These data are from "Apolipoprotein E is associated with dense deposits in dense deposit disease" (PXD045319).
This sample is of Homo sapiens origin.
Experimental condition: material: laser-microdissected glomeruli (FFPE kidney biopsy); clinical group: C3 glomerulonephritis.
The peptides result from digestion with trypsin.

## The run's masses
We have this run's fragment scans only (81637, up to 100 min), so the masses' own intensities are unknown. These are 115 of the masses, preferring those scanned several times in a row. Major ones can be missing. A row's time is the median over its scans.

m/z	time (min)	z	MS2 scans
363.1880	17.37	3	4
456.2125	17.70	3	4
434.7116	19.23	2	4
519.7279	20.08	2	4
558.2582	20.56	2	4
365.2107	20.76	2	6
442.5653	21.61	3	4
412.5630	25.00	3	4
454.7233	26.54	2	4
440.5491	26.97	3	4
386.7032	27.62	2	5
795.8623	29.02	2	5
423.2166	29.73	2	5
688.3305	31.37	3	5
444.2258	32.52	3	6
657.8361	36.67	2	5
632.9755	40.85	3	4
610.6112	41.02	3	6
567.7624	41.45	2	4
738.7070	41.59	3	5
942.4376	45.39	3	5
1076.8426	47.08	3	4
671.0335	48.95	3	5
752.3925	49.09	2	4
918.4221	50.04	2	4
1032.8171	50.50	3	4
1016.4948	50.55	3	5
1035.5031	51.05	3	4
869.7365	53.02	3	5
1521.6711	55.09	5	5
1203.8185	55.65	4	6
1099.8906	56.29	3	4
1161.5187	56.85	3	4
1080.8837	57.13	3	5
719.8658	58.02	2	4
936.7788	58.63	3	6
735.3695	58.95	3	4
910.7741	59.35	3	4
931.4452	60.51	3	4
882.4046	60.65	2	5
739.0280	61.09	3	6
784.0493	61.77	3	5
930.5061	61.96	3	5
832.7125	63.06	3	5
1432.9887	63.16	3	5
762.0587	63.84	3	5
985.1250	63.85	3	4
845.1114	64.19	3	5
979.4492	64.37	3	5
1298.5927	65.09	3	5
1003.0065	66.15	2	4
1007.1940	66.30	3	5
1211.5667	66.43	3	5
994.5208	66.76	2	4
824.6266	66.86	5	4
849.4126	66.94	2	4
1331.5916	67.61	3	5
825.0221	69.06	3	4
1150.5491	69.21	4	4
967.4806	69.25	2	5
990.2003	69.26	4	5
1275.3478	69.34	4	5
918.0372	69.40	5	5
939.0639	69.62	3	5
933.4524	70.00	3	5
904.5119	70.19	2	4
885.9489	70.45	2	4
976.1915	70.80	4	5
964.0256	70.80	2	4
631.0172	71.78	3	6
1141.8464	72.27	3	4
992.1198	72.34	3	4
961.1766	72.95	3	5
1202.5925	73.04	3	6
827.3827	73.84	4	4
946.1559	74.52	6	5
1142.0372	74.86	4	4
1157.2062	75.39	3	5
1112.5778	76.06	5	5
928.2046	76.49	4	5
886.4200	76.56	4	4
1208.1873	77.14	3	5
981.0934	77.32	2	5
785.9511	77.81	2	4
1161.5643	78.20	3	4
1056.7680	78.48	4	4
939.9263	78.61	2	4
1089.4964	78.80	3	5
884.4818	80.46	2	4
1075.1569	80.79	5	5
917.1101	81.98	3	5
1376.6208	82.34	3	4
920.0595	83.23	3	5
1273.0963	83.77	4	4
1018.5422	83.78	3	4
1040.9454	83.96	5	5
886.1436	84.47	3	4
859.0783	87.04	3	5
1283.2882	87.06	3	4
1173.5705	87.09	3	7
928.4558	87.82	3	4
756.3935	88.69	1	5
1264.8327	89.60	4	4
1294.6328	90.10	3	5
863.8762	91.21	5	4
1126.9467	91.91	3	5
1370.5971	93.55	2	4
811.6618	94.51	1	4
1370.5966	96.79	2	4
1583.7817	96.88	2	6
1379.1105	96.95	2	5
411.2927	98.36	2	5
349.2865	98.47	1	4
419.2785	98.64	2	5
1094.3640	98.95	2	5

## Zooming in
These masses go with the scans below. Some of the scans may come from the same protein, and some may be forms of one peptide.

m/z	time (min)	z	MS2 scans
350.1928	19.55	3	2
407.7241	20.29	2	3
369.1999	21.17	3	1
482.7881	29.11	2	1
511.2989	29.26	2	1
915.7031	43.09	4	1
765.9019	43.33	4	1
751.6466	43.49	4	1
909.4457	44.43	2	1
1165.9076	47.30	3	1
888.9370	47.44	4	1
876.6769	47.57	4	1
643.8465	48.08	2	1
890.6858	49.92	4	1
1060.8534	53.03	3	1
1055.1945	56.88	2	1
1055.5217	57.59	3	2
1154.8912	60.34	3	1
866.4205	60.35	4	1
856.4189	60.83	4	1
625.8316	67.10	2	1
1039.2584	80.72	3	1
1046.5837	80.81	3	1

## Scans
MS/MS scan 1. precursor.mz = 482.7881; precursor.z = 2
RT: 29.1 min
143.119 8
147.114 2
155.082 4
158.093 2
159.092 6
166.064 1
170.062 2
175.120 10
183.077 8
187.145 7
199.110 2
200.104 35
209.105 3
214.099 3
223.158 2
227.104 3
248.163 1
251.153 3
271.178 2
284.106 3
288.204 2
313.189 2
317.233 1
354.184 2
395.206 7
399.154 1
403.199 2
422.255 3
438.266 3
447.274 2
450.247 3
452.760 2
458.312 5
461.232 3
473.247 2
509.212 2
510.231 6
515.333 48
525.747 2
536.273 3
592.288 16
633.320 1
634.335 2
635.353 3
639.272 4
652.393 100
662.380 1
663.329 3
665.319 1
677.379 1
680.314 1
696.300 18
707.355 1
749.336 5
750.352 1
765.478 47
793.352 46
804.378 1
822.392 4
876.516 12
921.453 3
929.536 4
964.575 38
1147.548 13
Call: AQIHGGILR 99%
From: Basement membrane-specific heparan sulfate proteoglycan core protein (HSPG2, P98160)
Marked peaks: {"652.39": "y6", "515.33": "y5", "765.48": "y7", "964.58": "parent", "200.10": "b2", "876.52": "y8-17", "175.12": "y1", "183.08": "b2-17", "458.31": "y4", "450.25": "b4", "251.15": "internal-IH", "422.26": "a4", "313.19": "b3", "271.18": "y2-17", "288.20": "y2", "447.27": "y8^2", "158.09": "y1-17", "223.16": "internal-IH-28", "677.38": "b7"}

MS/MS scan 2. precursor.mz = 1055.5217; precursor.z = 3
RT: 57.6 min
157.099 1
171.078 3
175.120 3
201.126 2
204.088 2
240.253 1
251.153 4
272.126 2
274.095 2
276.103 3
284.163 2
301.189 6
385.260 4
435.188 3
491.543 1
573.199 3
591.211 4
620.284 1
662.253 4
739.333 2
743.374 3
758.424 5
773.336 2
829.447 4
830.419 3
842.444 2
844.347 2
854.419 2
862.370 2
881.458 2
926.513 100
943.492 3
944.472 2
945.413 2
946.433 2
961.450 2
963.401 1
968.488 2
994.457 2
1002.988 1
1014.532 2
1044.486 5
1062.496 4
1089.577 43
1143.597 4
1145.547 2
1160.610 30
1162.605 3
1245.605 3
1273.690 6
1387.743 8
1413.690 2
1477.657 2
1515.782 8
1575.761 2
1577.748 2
Call: ASN[+0.9840]GMEASITVTVTGTQGANLAYPAGSTQPIR 80%
From: Basement membrane-specific heparan sulfate proteoglycan core protein (HSPG2, P98160), if the peptide is right
Marked peaks: {"926.51": "y9", "1089.58": "y10", "1160.61": "y11", "1387.74": "y13", "1515.78": "y15", "1273.69": "y12", "1044.49": "b11-18", "758.42": "y7", "385.26": "y3", "1143.60": "y11-17", "662.25": "b7", "591.21": "b6", "829.45": "y8", "1062.50": "b11", "175.12": "y1", "943.49": "y19-17^2", "573.20": "b6-18", "945.41": "b10-18", "862.37": "b9", "844.35": "b9-18", "201.13": "internal-SI", "963.40": "b10"}

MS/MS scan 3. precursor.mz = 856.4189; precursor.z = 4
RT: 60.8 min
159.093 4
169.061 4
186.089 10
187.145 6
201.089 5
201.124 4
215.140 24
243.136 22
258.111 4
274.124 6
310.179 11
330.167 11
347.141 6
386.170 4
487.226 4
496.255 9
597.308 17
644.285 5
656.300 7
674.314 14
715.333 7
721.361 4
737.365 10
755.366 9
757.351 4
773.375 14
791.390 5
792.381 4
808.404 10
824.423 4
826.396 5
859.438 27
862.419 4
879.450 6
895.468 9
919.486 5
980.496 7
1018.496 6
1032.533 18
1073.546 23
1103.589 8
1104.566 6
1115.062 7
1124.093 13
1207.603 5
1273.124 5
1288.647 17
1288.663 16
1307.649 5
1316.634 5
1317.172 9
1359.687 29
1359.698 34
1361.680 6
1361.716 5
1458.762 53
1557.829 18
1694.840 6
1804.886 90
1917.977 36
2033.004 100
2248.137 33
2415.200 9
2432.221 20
Call: IESSSSTVAEGQTLDLSC[+57.0215]VVAGQAHAQVTWYK 99%
From: Basement membrane-specific heparan sulfate proteoglycan core protein (HSPG2, P98160)
Marked peaks: {"2033.00": "y18", "1804.89": "y16", "1458.76": "y13", "1917.98": "y17", "1359.69": "y12", "859.44": "y15^2", "215.14": "a2", "1073.55": "y19^2", "243.14": "b2", "2432.22": "y22", "1032.53": "y8", "1557.83": "y14", "1288.65": "y11", "597.31": "y4", "773.38": "b8-18", "674.31": "b7-18", "310.18": "y2", "330.17": "b3", "186.09": "internal-GQ", "2415.20": "y22-17", "895.47": "y7", "496.26": "y3", "1103.59": "y9", "1115.06": "y20-18^2", "347.14": "internal-SC[+57.0215]V", "201.09": "internal-AE", "1307.65": "y24-18^2", "1207.60": "y22-18^2", "791.39": "b8", "1316.63": "y24^2", "258.11": "internal-AEG", "386.17": "internal-AEGQ", "862.42": "b9", "824.42": "y6", "201.12": "internal-TV", "159.09": "immonium W", "721.36": "y13-17^2"}

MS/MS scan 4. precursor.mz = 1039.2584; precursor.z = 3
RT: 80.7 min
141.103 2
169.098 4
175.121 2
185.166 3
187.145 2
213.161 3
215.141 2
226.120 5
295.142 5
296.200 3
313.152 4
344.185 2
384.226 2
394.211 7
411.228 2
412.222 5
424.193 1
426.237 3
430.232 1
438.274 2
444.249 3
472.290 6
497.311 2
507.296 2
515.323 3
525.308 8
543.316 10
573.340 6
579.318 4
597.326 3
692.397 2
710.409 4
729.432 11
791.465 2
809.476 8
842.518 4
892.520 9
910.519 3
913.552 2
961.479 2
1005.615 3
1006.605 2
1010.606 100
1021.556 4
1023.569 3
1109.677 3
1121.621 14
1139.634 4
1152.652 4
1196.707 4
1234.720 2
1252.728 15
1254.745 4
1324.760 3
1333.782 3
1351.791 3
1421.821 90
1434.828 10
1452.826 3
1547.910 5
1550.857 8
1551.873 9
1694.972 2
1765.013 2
Call: VLGSSVPLEASVLVTIEPAGSVPALGVTPTVR 99%
From: Basement membrane-specific heparan sulfate proteoglycan core protein (HSPG2, P98160)
Marked peaks: {"1010.61": "y10", "1421.82": "y15", "1252.73": "b13", "1121.62": "b12-18", "729.43": "y7", "543.32": "b6", "1434.83": "b15-18", "1551.87": "y16 isotope", "525.31": "b6-18", "1550.86": "y16", "573.34": "y5", "472.29": "y4", "226.12": "internal-PAG", "412.22": "internal-PAGSV", "1547.91": "b16-18", "842.52": "y8", "1139.63": "b12", "169.10": "internal-PA", "313.15": "internal-PAGS", "1196.71": "y12", "1452.83": "b15", "1351.79": "b14", "1333.78": "b14-18", "1109.68": "y11", "515.32": "a6", "213.16": "b2", "1324.76": "y14", "426.24": "b5-18", "185.17": "a2", "444.25": "b5", "597.33": "internal-PLEASV", "411.23": "internal-PLEA", "1234.72": "b13-18", "438.27": "internal-PALGV", "913.55": "y9", "187.15": "internal-TI-28", "344.19": "internal-TIE", "215.14": "internal-TI", "1694.97": "b17", "175.12": "y1", "1765.01": "y18", "141.10": "internal-PA-28"}

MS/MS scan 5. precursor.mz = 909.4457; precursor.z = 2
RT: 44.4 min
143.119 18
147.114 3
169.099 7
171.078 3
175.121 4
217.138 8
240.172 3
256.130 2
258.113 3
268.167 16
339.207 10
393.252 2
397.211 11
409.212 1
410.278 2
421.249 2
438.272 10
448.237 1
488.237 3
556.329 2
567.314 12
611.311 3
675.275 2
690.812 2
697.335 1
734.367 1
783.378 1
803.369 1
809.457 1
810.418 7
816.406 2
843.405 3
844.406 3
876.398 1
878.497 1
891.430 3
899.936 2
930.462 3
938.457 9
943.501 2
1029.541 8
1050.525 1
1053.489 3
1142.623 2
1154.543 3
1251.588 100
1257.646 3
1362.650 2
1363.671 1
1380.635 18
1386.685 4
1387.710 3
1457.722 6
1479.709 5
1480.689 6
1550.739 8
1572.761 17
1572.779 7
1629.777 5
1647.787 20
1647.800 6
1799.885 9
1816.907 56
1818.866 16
Call: [+57.0215]-LPAVEPTDQAQYLC[+57.0215]R 85%
From: Basement membrane-specific heparan sulfate proteoglycan core protein (HSPG2, P98160)
Marked peaks: {"1251.59": "y10", "1647.79": "y14", "1380.64": "y11", "143.12": "a1", "268.17": "b2", "567.31": "b5", "397.21": "internal-PAVE", "438.27": "b4", "339.21": "b3", "938.46": "y7", "1550.74": "y13", "169.10": "internal-PA", "1479.71": "y12", "1629.78": "y14-18", "175.12": "y1", "1053.49": "y8", "240.17": "a2", "1154.54": "y9", "611.31": "y4", "690.81": "y11^2", "410.28": "a4", "448.24": "y3"}

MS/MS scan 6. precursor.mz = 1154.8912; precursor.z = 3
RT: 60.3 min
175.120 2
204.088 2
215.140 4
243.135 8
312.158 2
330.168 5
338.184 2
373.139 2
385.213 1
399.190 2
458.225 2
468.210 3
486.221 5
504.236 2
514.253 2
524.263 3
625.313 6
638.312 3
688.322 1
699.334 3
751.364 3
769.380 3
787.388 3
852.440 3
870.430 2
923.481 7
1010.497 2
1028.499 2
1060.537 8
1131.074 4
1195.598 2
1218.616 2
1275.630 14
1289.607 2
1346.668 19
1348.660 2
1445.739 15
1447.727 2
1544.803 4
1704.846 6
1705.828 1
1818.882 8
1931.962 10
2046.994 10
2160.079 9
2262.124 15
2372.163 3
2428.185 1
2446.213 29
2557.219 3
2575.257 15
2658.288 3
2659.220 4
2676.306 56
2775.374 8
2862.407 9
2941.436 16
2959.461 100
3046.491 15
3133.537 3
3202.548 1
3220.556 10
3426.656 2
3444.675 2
Call: IESSSPSVTEGQTLDLNC[+57.0215]VVAGSAHAQVTWYR 99%
From: Basement membrane-specific heparan sulfate proteoglycan core protein (HSPG2, P98160)
Marked peaks: {"2959.46": "y27", "2676.31": "y24", "2446.21": "y22", "1346.67": "y12", "2941.44": "y27-18", "1445.74": "y13", "2575.26": "y23", "3046.49": "y28", "1275.63": "y11", "1931.96": "y17", "2046.99": "y18", "3220.56": "y30", "2862.41": "y26", "2160.08": "y19", "1060.54": "y8", "243.14": "b2", "2775.37": "y25", "1818.88": "y16", "923.48": "y7", "625.31": "y4", "1704.85": "y15", "486.22": "b5-18", "330.17": "b3", "215.14": "a2", "1544.80": "y14", "1131.07": "y20^2", "2658.29": "y24-18", "769.38": "b8-18", "852.44": "y6", "787.39": "b8", "3133.54": "y29", "638.31": "y11^2", "2372.16": "y21-17", "524.26": "y3", "2557.22": "y23-18", "504.24": "b5", "175.12": "y1", "458.23": "internal-QTLD", "1218.62": "y10", "514.25": "internal-PSVTE", "399.19": "b4-18", "338.18": "y2", "870.43": "b9-18", "312.16": "b3-18", "3202.55": "y30-18", "2428.19": "y22-18", "385.21": "internal-PSVT", "688.32": "b7"}

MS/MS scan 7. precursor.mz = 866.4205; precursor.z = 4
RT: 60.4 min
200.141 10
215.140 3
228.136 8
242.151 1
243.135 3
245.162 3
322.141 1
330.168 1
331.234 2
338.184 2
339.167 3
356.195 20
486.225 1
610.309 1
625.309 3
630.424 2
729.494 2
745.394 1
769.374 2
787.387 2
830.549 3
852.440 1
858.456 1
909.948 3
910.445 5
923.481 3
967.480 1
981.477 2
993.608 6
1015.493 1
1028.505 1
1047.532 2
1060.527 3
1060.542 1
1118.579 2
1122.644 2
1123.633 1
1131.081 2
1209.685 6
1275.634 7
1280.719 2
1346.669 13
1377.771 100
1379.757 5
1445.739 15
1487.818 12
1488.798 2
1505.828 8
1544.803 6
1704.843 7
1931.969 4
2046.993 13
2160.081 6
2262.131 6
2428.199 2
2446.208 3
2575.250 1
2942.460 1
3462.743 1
Same neutral mass as scan 6, in a different charge state and at about the same time. Recurring here: that scan's y13, y14, y15, y17, y18, y19, y22 and y23.
Call: IESSSPSVTEGQTLDLNC[+57.0215]VVAGSAHAQVTWYR 99%
From: Basement membrane-specific heparan sulfate proteoglycan core protein (HSPG2, P98160)
Marked peaks: {"1445.74": "y13", "2046.99": "y18", "1346.67": "y12", "1704.84": "y15", "1275.63": "y11", "2160.08": "y19", "1544.80": "y14", "910.45": "y16^2 isotope", "1931.97": "y17", "243.14": "b2", "909.95": "y16^2", "2446.21": "y22", "923.48": "y7", "625.31": "y4", "215.14": "a2", "769.37": "b8-18", "338.18": "y2", "2428.20": "y22-18", "787.39": "b8", "330.17": "b3", "486.23": "b5-18", "2575.25": "y23", "1060.54": "y8", "852.44": "y6", "1015.49": "y18-17^2"}
Probable second peptide in the scan: NLQPASEYTVSLVAIK, 2+, precursor 866.98. Ions: b2 228.14, y3 331.23, b3 356.20, y6 630.42, y7 729.49, y9 993.61, y10 1122.64, y11 1209.69, y12 1280.72, y13 1377.77, y14 1505.83

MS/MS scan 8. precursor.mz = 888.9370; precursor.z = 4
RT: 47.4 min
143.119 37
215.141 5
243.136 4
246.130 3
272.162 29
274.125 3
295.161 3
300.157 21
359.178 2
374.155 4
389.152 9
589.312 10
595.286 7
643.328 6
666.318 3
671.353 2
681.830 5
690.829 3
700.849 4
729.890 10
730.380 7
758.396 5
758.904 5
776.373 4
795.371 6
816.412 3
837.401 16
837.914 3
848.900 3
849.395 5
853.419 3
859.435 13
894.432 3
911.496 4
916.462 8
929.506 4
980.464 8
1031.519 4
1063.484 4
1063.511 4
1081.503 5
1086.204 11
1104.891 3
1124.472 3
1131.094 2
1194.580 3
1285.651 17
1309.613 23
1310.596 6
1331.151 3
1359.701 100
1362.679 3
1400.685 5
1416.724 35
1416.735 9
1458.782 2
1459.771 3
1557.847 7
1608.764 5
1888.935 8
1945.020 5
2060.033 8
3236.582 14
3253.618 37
Call: [+57.0215]-IEPSSSHVAEGQTLDLNC[+57.0215]VVPGQAHAQVTWHK 35%
From: Basement membrane-specific heparan sulfate proteoglycan core protein (HSPG2, P98160), if the peptide is right
Marked peaks: {"1359.70": "y12", "143.12": "a1", "3253.62": "y30", "272.16": "a2", "300.16": "b2", "1285.65": "y23-18^2", "3236.58": "y30-17", "859.44": "y15^2", "729.89": "y13^2", "2060.03": "y18", "916.46": "y16^2", "595.29": "internal-PSSSHV", "1557.85": "y14", "795.37": "b7", "215.14": "internal-TL", "1608.76": "b15", "1945.02": "y17", "681.83": "b13-18^2", "374.16": "internal-NC[+57.0215]V", "894.43": "b8", "690.83": "b13^2", "671.35": "y12-18^2", "1458.78": "y13", "359.18": "internal-C[+57.0215]VV"}

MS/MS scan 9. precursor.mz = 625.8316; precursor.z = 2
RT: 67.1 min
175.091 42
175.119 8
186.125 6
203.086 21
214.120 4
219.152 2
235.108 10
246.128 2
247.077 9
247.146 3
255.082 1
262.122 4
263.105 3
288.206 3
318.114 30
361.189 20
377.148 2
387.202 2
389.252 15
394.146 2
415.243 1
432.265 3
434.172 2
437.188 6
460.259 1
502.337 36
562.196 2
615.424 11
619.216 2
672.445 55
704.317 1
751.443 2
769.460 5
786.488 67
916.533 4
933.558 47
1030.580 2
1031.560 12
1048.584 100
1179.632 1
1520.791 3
Call: AMDFNGILTIR 99%
From: Basement membrane-specific heparan sulfate proteoglycan core protein (HSPG2, P98160)
Marked peaks: {"1048.58": "y9", "786.49": "y7", "672.45": "y6", "933.56": "y8", "175.09": "a2", "502.34": "y4", "318.11": "b3", "203.09": "b2", "389.25": "y3", "1031.56": "y9-17", "615.42": "y5", "235.11": "internal-DF-28", "247.08": "internal-MD", "175.12": "y1", "769.46": "y7-17", "262.12": "internal-FN", "916.53": "y8-17", "288.21": "y2", "263.11": "internal-DF", "434.17": "internal-DFNG", "1030.58": "y9-18", "377.15": "internal-DFN", "562.20": "b5-17", "619.22": "b6-17", "394.15": "internal-MDF", "1179.63": "y10"}

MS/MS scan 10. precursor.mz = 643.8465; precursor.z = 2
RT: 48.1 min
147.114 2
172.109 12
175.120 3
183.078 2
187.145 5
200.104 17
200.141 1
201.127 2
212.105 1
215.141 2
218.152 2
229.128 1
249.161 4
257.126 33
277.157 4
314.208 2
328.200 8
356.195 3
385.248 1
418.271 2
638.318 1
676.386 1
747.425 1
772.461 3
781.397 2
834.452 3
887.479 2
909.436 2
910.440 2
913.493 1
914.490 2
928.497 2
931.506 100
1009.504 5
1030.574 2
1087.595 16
Call: [+57.0215]-AAGVPSATITWR 65%
From: Basement membrane-specific heparan sulfate proteoglycan core protein (HSPG2, P98160), if the peptide is right
Marked peaks: {"931.51": "y8", "257.13": "b3", "200.10": "b2", "1087.60": "y10", "172.11": "a2", "328.20": "a4", "187.15": "internal-TI-28", "834.45": "y7", "356.20": "b4", "175.12": "y1", "1030.57": "y9", "215.14": "internal-TI", "229.13": "a3", "913.49": "y8-18", "747.43": "y6", "676.39": "y5"}

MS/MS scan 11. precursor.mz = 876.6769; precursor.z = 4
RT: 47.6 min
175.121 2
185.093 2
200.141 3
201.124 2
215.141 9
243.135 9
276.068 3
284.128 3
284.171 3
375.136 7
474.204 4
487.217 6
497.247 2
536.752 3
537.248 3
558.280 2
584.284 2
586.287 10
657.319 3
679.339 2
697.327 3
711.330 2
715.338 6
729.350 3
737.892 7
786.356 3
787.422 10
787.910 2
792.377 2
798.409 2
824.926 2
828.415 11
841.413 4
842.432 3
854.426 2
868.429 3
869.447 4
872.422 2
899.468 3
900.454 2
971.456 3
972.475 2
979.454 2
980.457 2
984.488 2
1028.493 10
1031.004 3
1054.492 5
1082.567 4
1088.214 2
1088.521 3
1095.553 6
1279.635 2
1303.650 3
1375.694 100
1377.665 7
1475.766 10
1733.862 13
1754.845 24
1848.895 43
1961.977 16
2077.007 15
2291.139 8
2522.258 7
Call: IEPSSSQVAEGQTLDLN[+0.9840]C[+57.0215]VVPGQSHAQVTWHK 85%
From: Basement membrane-specific heparan sulfate proteoglycan core protein (HSPG2, P98160)
Marked peaks: {"1375.69": "y12", "1848.90": "y16", "1961.98": "y17", "2077.01": "y18", "1733.86": "y15", "828.42": "b8", "787.42": "y14^2", "586.29": "internal-PSSSQV", "1028.49": "b10", "215.14": "a2", "243.14": "b2", "2291.14": "y20", "737.89": "y13^2", "375.14": "internal-N[+0.9840]C[+57.0215]V", "487.22": "internal-PSSSQ", "1095.55": "y19^2", "474.20": "internal-N[+0.9840]C[+57.0215]VV", "284.17": "y2", "729.35": "b7", "276.07": "internal-N[+0.9840]C[+57.0215]", "872.42": "parent-17^4", "679.34": "y12-18^2", "711.33": "b7-18", "201.12": "internal-VT", "185.09": "internal-PS", "972.48": "y17-18^2"}

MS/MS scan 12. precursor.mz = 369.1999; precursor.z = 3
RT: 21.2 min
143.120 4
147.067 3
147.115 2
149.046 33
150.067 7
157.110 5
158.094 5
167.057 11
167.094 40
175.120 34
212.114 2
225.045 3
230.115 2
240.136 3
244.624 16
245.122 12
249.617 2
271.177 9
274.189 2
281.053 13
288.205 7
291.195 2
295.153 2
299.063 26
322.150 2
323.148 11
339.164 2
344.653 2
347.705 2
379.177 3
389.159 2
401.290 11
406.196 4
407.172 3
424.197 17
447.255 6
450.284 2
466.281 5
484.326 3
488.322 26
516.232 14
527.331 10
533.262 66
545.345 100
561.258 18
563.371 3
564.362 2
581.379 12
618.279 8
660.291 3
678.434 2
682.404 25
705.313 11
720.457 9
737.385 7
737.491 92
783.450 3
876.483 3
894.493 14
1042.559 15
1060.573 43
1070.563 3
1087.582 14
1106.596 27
Call: [+57.0215]-HQTHGSLLR 65%; alternatively H[+57.0215]QTHGSLLR 10%
From: Basement membrane-specific heparan sulfate proteoglycan core protein (HSPG2, P98160), if the peptide is right
Marked peaks under the best match: {"545.35": "y5", "533.26": "a4", "167.09": "a1", "175.12": "y1", "488.32": "y4", "682.40": "y6", "561.26": "b4", "424.20": "b3", "894.49": "y8-17", "323.15": "b2", "705.31": "b6", "401.29": "y3", "527.33": "y5-18", "271.18": "y2-17", "618.28": "b5", "288.21": "y2", "447.26": "y8-18^2", "158.09": "y1-17", "157.11": "y1-18", "783.45": "y7", "407.17": "b3-17", "295.15": "a2", "230.12": "internal-QT"}

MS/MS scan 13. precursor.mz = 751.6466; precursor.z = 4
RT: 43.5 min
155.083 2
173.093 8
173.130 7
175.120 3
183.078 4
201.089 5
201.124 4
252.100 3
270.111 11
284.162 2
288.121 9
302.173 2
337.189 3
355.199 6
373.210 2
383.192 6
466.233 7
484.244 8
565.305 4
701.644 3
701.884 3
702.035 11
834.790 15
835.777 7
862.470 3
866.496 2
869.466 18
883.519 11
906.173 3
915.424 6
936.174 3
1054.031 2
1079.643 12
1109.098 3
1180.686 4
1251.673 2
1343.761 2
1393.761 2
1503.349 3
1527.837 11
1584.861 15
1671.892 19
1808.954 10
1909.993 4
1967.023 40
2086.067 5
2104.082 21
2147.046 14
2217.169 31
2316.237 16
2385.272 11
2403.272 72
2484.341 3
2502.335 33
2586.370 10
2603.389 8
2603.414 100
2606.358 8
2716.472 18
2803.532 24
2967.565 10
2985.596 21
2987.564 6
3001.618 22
Call: EASITVSVLHGTHSGPSYTPVPGSTRPIR 99%
From: Basement membrane-specific heparan sulfate proteoglycan core protein (HSPG2, P98160)
Marked peaks: {"2403.27": "y23", "1967.02": "y19", "2502.34": "y24", "2217.17": "y21", "2104.08": "y20", "1671.89": "y16", "2716.47": "y26", "2316.24": "y22", "1584.86": "y15", "834.79": "y24^3", "1079.64": "y10", "702.04": "y20^3", "270.11": "b3-18", "1527.84": "y14", "883.52": "y8", "2385.27": "y23-18", "2586.37": "y25-17", "1808.95": "y17", "288.12": "b3", "2603.39": "y25", "173.09": "a2", "484.24": "b5-18", "173.13": "internal-SI-28", "383.19": "b4-18", "201.09": "b2", "2086.07": "y20-18", "1180.69": "y11", "1909.99": "y18", "183.08": "b2-18", "201.12": "internal-SI", "1109.10": "y21^2", "2484.34": "y24-18", "175.12": "y1", "155.08": "internal-GP", "373.21": "internal-ASIT", "866.50": "y8-17", "1343.76": "y12", "302.17": "internal-SIT", "284.16": "internal-SIT-18", "1251.67": "y24^2"}

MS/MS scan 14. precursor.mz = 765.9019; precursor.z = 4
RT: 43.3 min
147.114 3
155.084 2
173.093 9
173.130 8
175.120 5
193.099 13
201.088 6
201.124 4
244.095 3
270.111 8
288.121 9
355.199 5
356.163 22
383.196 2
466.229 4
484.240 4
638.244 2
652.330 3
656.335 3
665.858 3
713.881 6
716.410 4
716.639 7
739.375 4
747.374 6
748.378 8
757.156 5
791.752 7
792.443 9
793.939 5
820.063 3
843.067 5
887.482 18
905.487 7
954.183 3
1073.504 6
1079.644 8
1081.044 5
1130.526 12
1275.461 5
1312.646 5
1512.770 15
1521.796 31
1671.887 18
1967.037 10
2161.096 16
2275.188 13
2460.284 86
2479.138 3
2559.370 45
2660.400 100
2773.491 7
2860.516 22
Call: EASITVSVLH[+57.0215]GTHSGPSYTPVPGSTRPIR 20%; alternatively EASITVSVLHGTH[+57.0215]SGPSYTPVPGSTRPIR 15%
From: Basement membrane-specific heparan sulfate proteoglycan core protein (HSPG2, P98160), if the peptide is right
Marked peaks under the best match: {"2660.40": "y25", "2460.28": "y23", "2559.37": "y24", "2860.52": "y27", "887.48": "y25^3", "1671.89": "y16", "2161.10": "y20", "2275.19": "b22", "1967.04": "y19", "288.12": "b3", "173.09": "a2", "173.13": "internal-SI-28", "1079.64": "y10", "270.11": "b3-18", "2773.49": "y26", "791.75": "y22^3", "201.09": "b2", "175.12": "y1", "1081.04": "y20^2", "201.12": "internal-SI", "484.24": "b5-18", "954.18": "y27^3", "656.34": "y19^3", "155.08": "internal-GP", "383.20": "b4-18"}

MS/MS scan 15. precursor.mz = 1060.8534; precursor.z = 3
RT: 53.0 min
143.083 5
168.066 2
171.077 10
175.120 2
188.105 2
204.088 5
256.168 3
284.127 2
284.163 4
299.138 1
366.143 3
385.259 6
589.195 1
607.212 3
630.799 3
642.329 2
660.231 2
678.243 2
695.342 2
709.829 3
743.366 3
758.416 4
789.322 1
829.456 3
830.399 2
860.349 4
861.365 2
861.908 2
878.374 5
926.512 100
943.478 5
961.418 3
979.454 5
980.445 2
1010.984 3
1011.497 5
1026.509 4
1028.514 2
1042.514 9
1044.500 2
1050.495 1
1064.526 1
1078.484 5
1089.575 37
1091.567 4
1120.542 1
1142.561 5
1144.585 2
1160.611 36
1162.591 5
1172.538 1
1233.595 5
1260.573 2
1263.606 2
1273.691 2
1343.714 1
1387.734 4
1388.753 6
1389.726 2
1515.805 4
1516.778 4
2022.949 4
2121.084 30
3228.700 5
Call: ASN[+0.9840]GM[+15.9949]EASITVTVTGTQGANLAYPAGSTQPIR 85%
From: Basement membrane-specific heparan sulfate proteoglycan core protein (HSPG2, P98160)
Marked peaks: {"926.51": "y9", "1089.58": "y10", "1160.61": "y11", "385.26": "y3", "1078.48": "b11", "943.48": "y19-17^2", "1387.73": "y13", "758.42": "y7", "860.35": "b9-18", "1515.81": "y15", "829.46": "y8", "607.21": "b6", "1273.69": "y12", "660.23": "b7-18", "678.24": "b7", "175.12": "y1", "1260.57": "b13-18", "589.20": "b6-18", "1343.71": "y27-17^2"}

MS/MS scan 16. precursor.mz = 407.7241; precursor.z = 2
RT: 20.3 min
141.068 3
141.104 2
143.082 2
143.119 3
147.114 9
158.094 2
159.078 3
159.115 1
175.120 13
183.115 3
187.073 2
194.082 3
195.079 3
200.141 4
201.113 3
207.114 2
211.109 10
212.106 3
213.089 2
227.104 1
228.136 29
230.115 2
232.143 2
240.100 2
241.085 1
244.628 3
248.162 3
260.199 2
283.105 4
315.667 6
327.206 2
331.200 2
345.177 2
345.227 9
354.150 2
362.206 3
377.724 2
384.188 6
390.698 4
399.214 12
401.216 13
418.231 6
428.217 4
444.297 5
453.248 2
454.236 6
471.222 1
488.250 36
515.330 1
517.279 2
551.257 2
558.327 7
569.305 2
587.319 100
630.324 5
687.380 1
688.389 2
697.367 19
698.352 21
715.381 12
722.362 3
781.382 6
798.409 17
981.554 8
Call: VQVSPER 99%
From: Basement membrane-specific heparan sulfate proteoglycan core protein (HSPG2, P98160)
Marked peaks: {"587.32": "y5", "488.25": "y4", "228.14": "b2", "698.35": "y6-17", "697.37": "y6-18", "175.12": "y1", "401.22": "y3", "715.38": "y6", "399.21": "parent-17^2", "211.11": "b2-17", "384.19": "y3-17", "200.14": "a2", "244.63": "y4^2", "569.31": "y5-18", "158.09": "y1-17", "327.21": "b3", "227.10": "internal-PE", "471.22": "y4-17"}

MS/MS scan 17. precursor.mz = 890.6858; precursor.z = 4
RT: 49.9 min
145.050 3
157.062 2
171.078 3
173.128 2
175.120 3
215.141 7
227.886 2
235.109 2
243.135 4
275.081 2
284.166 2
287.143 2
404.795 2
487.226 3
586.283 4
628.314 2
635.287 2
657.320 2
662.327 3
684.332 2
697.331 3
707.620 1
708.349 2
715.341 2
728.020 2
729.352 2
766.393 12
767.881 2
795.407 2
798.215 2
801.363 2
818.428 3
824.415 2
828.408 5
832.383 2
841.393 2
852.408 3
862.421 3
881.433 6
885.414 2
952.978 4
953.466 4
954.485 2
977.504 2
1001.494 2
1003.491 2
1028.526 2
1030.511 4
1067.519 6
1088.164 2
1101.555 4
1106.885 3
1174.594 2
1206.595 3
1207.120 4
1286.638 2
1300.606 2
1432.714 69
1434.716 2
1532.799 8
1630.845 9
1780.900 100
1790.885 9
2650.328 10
Call: IEPSSSQVAEGQTLDLNC[+57.0215]VVPGQSHAQVTWH[+57.0215]K 30%; alternatively IEPSSSQVAEGQTLDLNC[+57.0215]VVPGQSH[+57.0215]AQVTWHK 5%
From: Basement membrane-specific heparan sulfate proteoglycan core protein (HSPG2, P98160), if the peptide is right
Marked peaks under the best match: {"1432.71": "y12", "766.39": "y13^2", "1630.85": "y14", "1790.89": "y15", "215.14": "a2", "881.43": "b9-18", "1067.52": "b11-18", "828.41": "b8", "243.14": "b2", "586.28": "internal-PSSSQV", "952.98": "y16^2", "862.42": "y31^4", "729.35": "b7", "628.31": "y4", "708.35": "y12-17^2"}

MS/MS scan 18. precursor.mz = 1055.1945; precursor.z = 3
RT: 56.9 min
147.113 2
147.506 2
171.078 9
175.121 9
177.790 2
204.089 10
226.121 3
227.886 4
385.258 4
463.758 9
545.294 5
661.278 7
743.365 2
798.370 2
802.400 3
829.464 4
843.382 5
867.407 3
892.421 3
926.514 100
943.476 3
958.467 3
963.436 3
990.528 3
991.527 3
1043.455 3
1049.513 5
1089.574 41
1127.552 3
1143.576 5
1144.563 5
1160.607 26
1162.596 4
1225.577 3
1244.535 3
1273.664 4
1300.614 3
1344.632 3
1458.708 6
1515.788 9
Relative to scan 15, the neutral mass is about 16.98 Da lighter. The peaks in common include scan 15's y1, y3, y8, y9, y10, y11 and y15. Moved by the same mass: scan 15's b7 to 661.28.
Call: ASNGMEASITVTVTGTQGANLAYPAGSTQPIR 60%
From: Basement membrane-specific heparan sulfate proteoglycan core protein (HSPG2, P98160), if the peptide is right
Marked peaks: {"926.51": "y9", "1089.57": "y10", "1160.61": "y11", "175.12": "y1", "1515.79": "y15", "463.76": "y9^2", "661.28": "b7", "545.29": "y10^2", "843.38": "b9-18", "1049.51": "parent-17^3", "1143.58": "y11-17", "385.26": "y3", "829.46": "y8", "943.48": "y19-17^2", "1344.63": "b14-18", "226.12": "internal-QP"}

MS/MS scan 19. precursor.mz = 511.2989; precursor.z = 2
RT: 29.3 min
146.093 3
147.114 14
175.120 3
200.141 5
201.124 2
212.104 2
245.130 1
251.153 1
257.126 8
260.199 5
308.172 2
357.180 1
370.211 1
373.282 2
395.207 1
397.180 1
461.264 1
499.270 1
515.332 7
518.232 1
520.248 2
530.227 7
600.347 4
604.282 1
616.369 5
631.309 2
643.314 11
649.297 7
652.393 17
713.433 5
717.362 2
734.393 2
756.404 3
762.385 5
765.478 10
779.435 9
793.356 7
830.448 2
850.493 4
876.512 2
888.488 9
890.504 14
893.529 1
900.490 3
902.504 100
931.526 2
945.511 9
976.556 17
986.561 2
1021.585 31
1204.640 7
Relative to scan 1, the neutral mass is about 57.02 Da heavier. Shared peaks include that scan's y1, y5, y6 and y7. Shifted by that mass: scan 1's b2 to 257.13, b3 to 370.21, b7 to 734.39.
Call: [+57.0215]-AQIHGGILR 85%
From: Basement membrane-specific heparan sulfate proteoglycan core protein (HSPG2, P98160)
Marked peaks: {"652.39": "y6", "765.48": "y7", "257.13": "b2", "515.33": "y5", "175.12": "y1", "876.51": "y8-17", "734.39": "b7", "893.53": "y8", "604.28": "b6-17", "370.21": "b3"}

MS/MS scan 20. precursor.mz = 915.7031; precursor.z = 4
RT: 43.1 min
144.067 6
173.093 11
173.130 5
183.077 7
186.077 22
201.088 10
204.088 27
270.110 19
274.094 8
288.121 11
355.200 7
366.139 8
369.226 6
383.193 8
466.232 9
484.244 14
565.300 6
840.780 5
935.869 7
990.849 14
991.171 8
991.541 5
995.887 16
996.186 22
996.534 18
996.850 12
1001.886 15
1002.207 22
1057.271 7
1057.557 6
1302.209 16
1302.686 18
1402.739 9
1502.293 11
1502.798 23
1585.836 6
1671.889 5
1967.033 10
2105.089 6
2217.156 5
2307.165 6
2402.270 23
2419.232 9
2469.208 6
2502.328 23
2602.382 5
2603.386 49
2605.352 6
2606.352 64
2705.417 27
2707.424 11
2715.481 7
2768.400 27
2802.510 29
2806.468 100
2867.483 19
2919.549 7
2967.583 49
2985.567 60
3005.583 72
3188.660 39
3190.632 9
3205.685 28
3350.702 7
Call: unknown

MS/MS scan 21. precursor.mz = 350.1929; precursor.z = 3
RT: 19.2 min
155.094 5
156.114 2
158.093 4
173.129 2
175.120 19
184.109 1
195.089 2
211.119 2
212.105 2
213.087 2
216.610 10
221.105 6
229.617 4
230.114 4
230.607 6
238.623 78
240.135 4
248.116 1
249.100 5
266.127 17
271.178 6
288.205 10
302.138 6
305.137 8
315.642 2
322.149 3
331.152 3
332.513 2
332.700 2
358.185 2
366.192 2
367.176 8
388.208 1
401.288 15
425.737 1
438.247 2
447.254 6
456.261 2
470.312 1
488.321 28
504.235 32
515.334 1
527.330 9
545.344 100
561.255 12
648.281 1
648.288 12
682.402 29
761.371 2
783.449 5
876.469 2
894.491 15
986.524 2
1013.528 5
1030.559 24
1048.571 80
Call: HQTHGSLLR 99%
From: Basement membrane-specific heparan sulfate proteoglycan core protein (HSPG2, P98160)
Marked peaks: {"545.34": "y5", "1048.57": "parent", "504.24": "b4", "682.40": "y6", "488.32": "y4", "175.12": "y1", "266.13": "b2", "894.49": "y8-17", "401.29": "y3", "648.29": "b6", "561.26": "b5", "288.21": "y2", "527.33": "y5-18", "367.18": "b3", "271.18": "y2-17", "447.25": "y8-18^2", "783.45": "y7", "249.10": "b2-17", "230.11": "internal-QT", "158.09": "y1-17", "456.26": "y8^2", "195.09": "internal-HG", "761.37": "b7", "315.64": "b6-18^2", "212.11": "internal-QT-18", "332.70": "y6-18^2", "470.31": "y4-18", "248.12": "b2-18"}

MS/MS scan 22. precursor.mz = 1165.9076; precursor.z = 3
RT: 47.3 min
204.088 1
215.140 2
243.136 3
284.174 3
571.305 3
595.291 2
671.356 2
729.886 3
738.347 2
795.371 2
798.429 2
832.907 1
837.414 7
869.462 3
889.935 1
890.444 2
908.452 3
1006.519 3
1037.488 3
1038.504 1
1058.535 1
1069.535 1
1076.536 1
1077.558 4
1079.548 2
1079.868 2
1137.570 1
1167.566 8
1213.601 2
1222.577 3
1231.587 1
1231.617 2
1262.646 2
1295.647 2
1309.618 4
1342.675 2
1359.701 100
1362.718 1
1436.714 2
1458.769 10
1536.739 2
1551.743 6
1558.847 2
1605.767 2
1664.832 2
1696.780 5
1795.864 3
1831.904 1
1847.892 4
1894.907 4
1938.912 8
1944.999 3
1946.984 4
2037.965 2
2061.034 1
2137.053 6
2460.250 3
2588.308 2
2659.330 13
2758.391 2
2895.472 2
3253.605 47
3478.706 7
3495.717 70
Call: IEPSSSHVAEGQTLDLNC[+57.0215]VVPGQAHAQVTWHK 99%
From: Basement membrane-specific heparan sulfate proteoglycan core protein (HSPG2, P98160)
Marked peaks: {"1359.70": "y12", "3495.72": "parent", "3253.61": "y30", "2659.33": "y24", "1458.77": "y13", "1938.91": "b18", "837.41": "b8", "2137.05": "b20", "1551.74": "b15", "1077.56": "y9", "729.89": "y13^2", "1006.52": "y8", "284.17": "y2", "243.14": "b2", "908.45": "b9", "869.46": "y7", "1222.58": "b12", "1945.00": "y17", "1037.49": "b10", "571.31": "y4", "2037.97": "b19", "890.44": "b9-18", "1262.65": "y11", "1436.71": "b14", "738.35": "b7", "215.14": "a2", "1342.68": "y12-17", "595.29": "internal-PSSSHV", "2588.31": "y23", "1664.83": "b16", "2758.39": "y25", "2895.47": "y26", "798.43": "y6", "671.36": "y12-18^2", "1831.90": "y16", "1137.57": "y20^2", "832.91": "b16^2", "889.94": "b17^2"}

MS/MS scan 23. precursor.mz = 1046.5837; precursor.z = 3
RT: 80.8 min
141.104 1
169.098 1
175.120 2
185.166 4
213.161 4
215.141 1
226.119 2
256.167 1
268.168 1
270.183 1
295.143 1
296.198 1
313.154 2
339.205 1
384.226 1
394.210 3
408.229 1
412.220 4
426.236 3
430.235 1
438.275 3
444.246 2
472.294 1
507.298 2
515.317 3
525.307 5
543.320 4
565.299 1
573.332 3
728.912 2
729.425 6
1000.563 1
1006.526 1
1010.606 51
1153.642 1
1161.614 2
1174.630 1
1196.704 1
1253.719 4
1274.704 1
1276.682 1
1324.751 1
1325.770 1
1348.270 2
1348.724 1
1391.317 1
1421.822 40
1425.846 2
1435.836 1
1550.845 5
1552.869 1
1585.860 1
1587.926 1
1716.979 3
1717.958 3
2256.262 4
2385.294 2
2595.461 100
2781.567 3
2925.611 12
Relative to scan 4, the neutral mass is about 21.98 Da heavier. Recurring here: scan 4's y4, y5, y7, y10, y12, y14, y15 and y16. Shifted by that mass: that scan's b12 to 1161.61, b13 to 1274.70, b17 to 1716.98.
Call: VLGSSVPLEASVLVTIEPAGSVPALGVTPTVR + a sodium ion in place of a proton (+21.982 Da) (site open) 90%
From: Basement membrane-specific heparan sulfate proteoglycan core protein (HSPG2, P98160)
Marked peaks: {"2595.46": "y26", "1010.61": "y10", "1421.82": "y15", "2925.61": "y30", "729.43": "y7", "1550.85": "y16", "525.31": "b6-18", "1253.72": "y13", "543.32": "b6", "412.22": "internal-PAGSV", "185.17": "a2", "213.16": "b2", "2781.57": "y28", "426.24": "b5-18", "438.28": "internal-PALGV", "1716.98": "b17", "573.33": "y5", "444.25": "b5", "2385.29": "y24", "1161.61": "b12", "313.15": "internal-PAGS", "226.12": "internal-PAG", "175.12": "y1", "472.29": "y4", "1274.70": "b13", "268.17": "internal-VPA", "169.10": "internal-PA", "339.21": "b4-18", "1587.93": "b16", "1196.70": "y12", "141.10": "internal-PA-28", "215.14": "internal-TI", "270.18": "b3", "1324.75": "y14"}

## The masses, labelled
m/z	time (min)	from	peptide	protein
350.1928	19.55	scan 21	HQTHGSLLR	HSPG2
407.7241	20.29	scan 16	VQVSPER	HSPG2
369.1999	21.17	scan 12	[+57.0215]-HQTHGSLLR (uncertain)	HSPG2, if the peptide is right
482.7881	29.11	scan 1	AQIHGGILR	HSPG2
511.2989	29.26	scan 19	[+57.0215]-AQIHGGILR	HSPG2
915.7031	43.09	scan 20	unknown	-
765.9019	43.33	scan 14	EASITVSVLH[+57.0215]GTHSGPSYTPVPGSTRPIR (only a guess)	HSPG2, if the peptide is right
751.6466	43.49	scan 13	EASITVSVLHGTHSGPSYTPVPGSTRPIR	HSPG2
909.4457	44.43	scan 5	[+57.0215]-LPAVEPTDQAQYLC[+57.0215]R	HSPG2
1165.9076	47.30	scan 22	IEPSSSHVAEGQTLDLNC[+57.0215]VVPGQAHAQVTWHK	HSPG2
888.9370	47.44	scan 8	[+57.0215]-IEPSSSHVAEGQTLDLNC[+57.0215]VVPGQAHAQVTWHK (only a guess)	HSPG2, if the peptide is right
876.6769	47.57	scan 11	IEPSSSQVAEGQTLDLN[+0.9840]C[+57.0215]VVPGQSHAQVTWHK	HSPG2
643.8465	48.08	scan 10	[+57.0215]-AAGVPSATITWR (uncertain)	HSPG2, if the peptide is right
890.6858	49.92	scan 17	IEPSSSQVAEGQTLDLNC[+57.0215]VVPGQSHAQVTWH[+57.0215]K (only a guess)	HSPG2, if the peptide is right
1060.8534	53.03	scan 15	ASN[+0.9840]GM[+15.9949]EASITVTVTGTQGANLAYPAGSTQPIR	HSPG2
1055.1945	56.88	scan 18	ASNGMEASITVTVTGTQGANLAYPAGSTQPIR (uncertain)	HSPG2, if the peptide is right
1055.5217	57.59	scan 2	ASN[+0.9840]GMEASITVTVTGTQGANLAYPAGSTQPIR (uncertain)	HSPG2, if the peptide is right
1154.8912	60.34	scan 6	IESSSPSVTEGQTLDLNC[+57.0215]VVAGSAHAQVTWYR	HSPG2
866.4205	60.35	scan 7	IESSSPSVTEGQTLDLNC[+57.0215]VVAGSAHAQVTWYR	HSPG2
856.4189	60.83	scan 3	IESSSSTVAEGQTLDLSC[+57.0215]VVAGQAHAQVTWYK	HSPG2
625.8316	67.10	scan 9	AMDFNGILTIR	HSPG2
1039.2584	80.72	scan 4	VLGSSVPLEASVLVTIEPAGSVPALGVTPTVR	HSPG2
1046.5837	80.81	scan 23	VLGSSVPLEASVLVTIEPAGSVPALGVTPTVR plus a sodium ion in place of a proton (+21.982 Da), site not determined	HSPG2

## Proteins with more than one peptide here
- Scans 1, 3, 4, 5, 6, 7, 9, 11, 13, 15, 16, 19, 21, 22 and 23: 12 peptides of Basement membrane-specific heparan sulfate proteoglycan core protein (HSPG2, P98160). These scans cover residues 1818-1828, 1911-1934, 1958-1964, 2055-2086, 2127-2187, 2196-2204, 2249-2280, 2313-2376 and 2409-2440 of its 4391 residues. Scans 2, 8, 10, 12, 14, 17 and 18 may belong here too.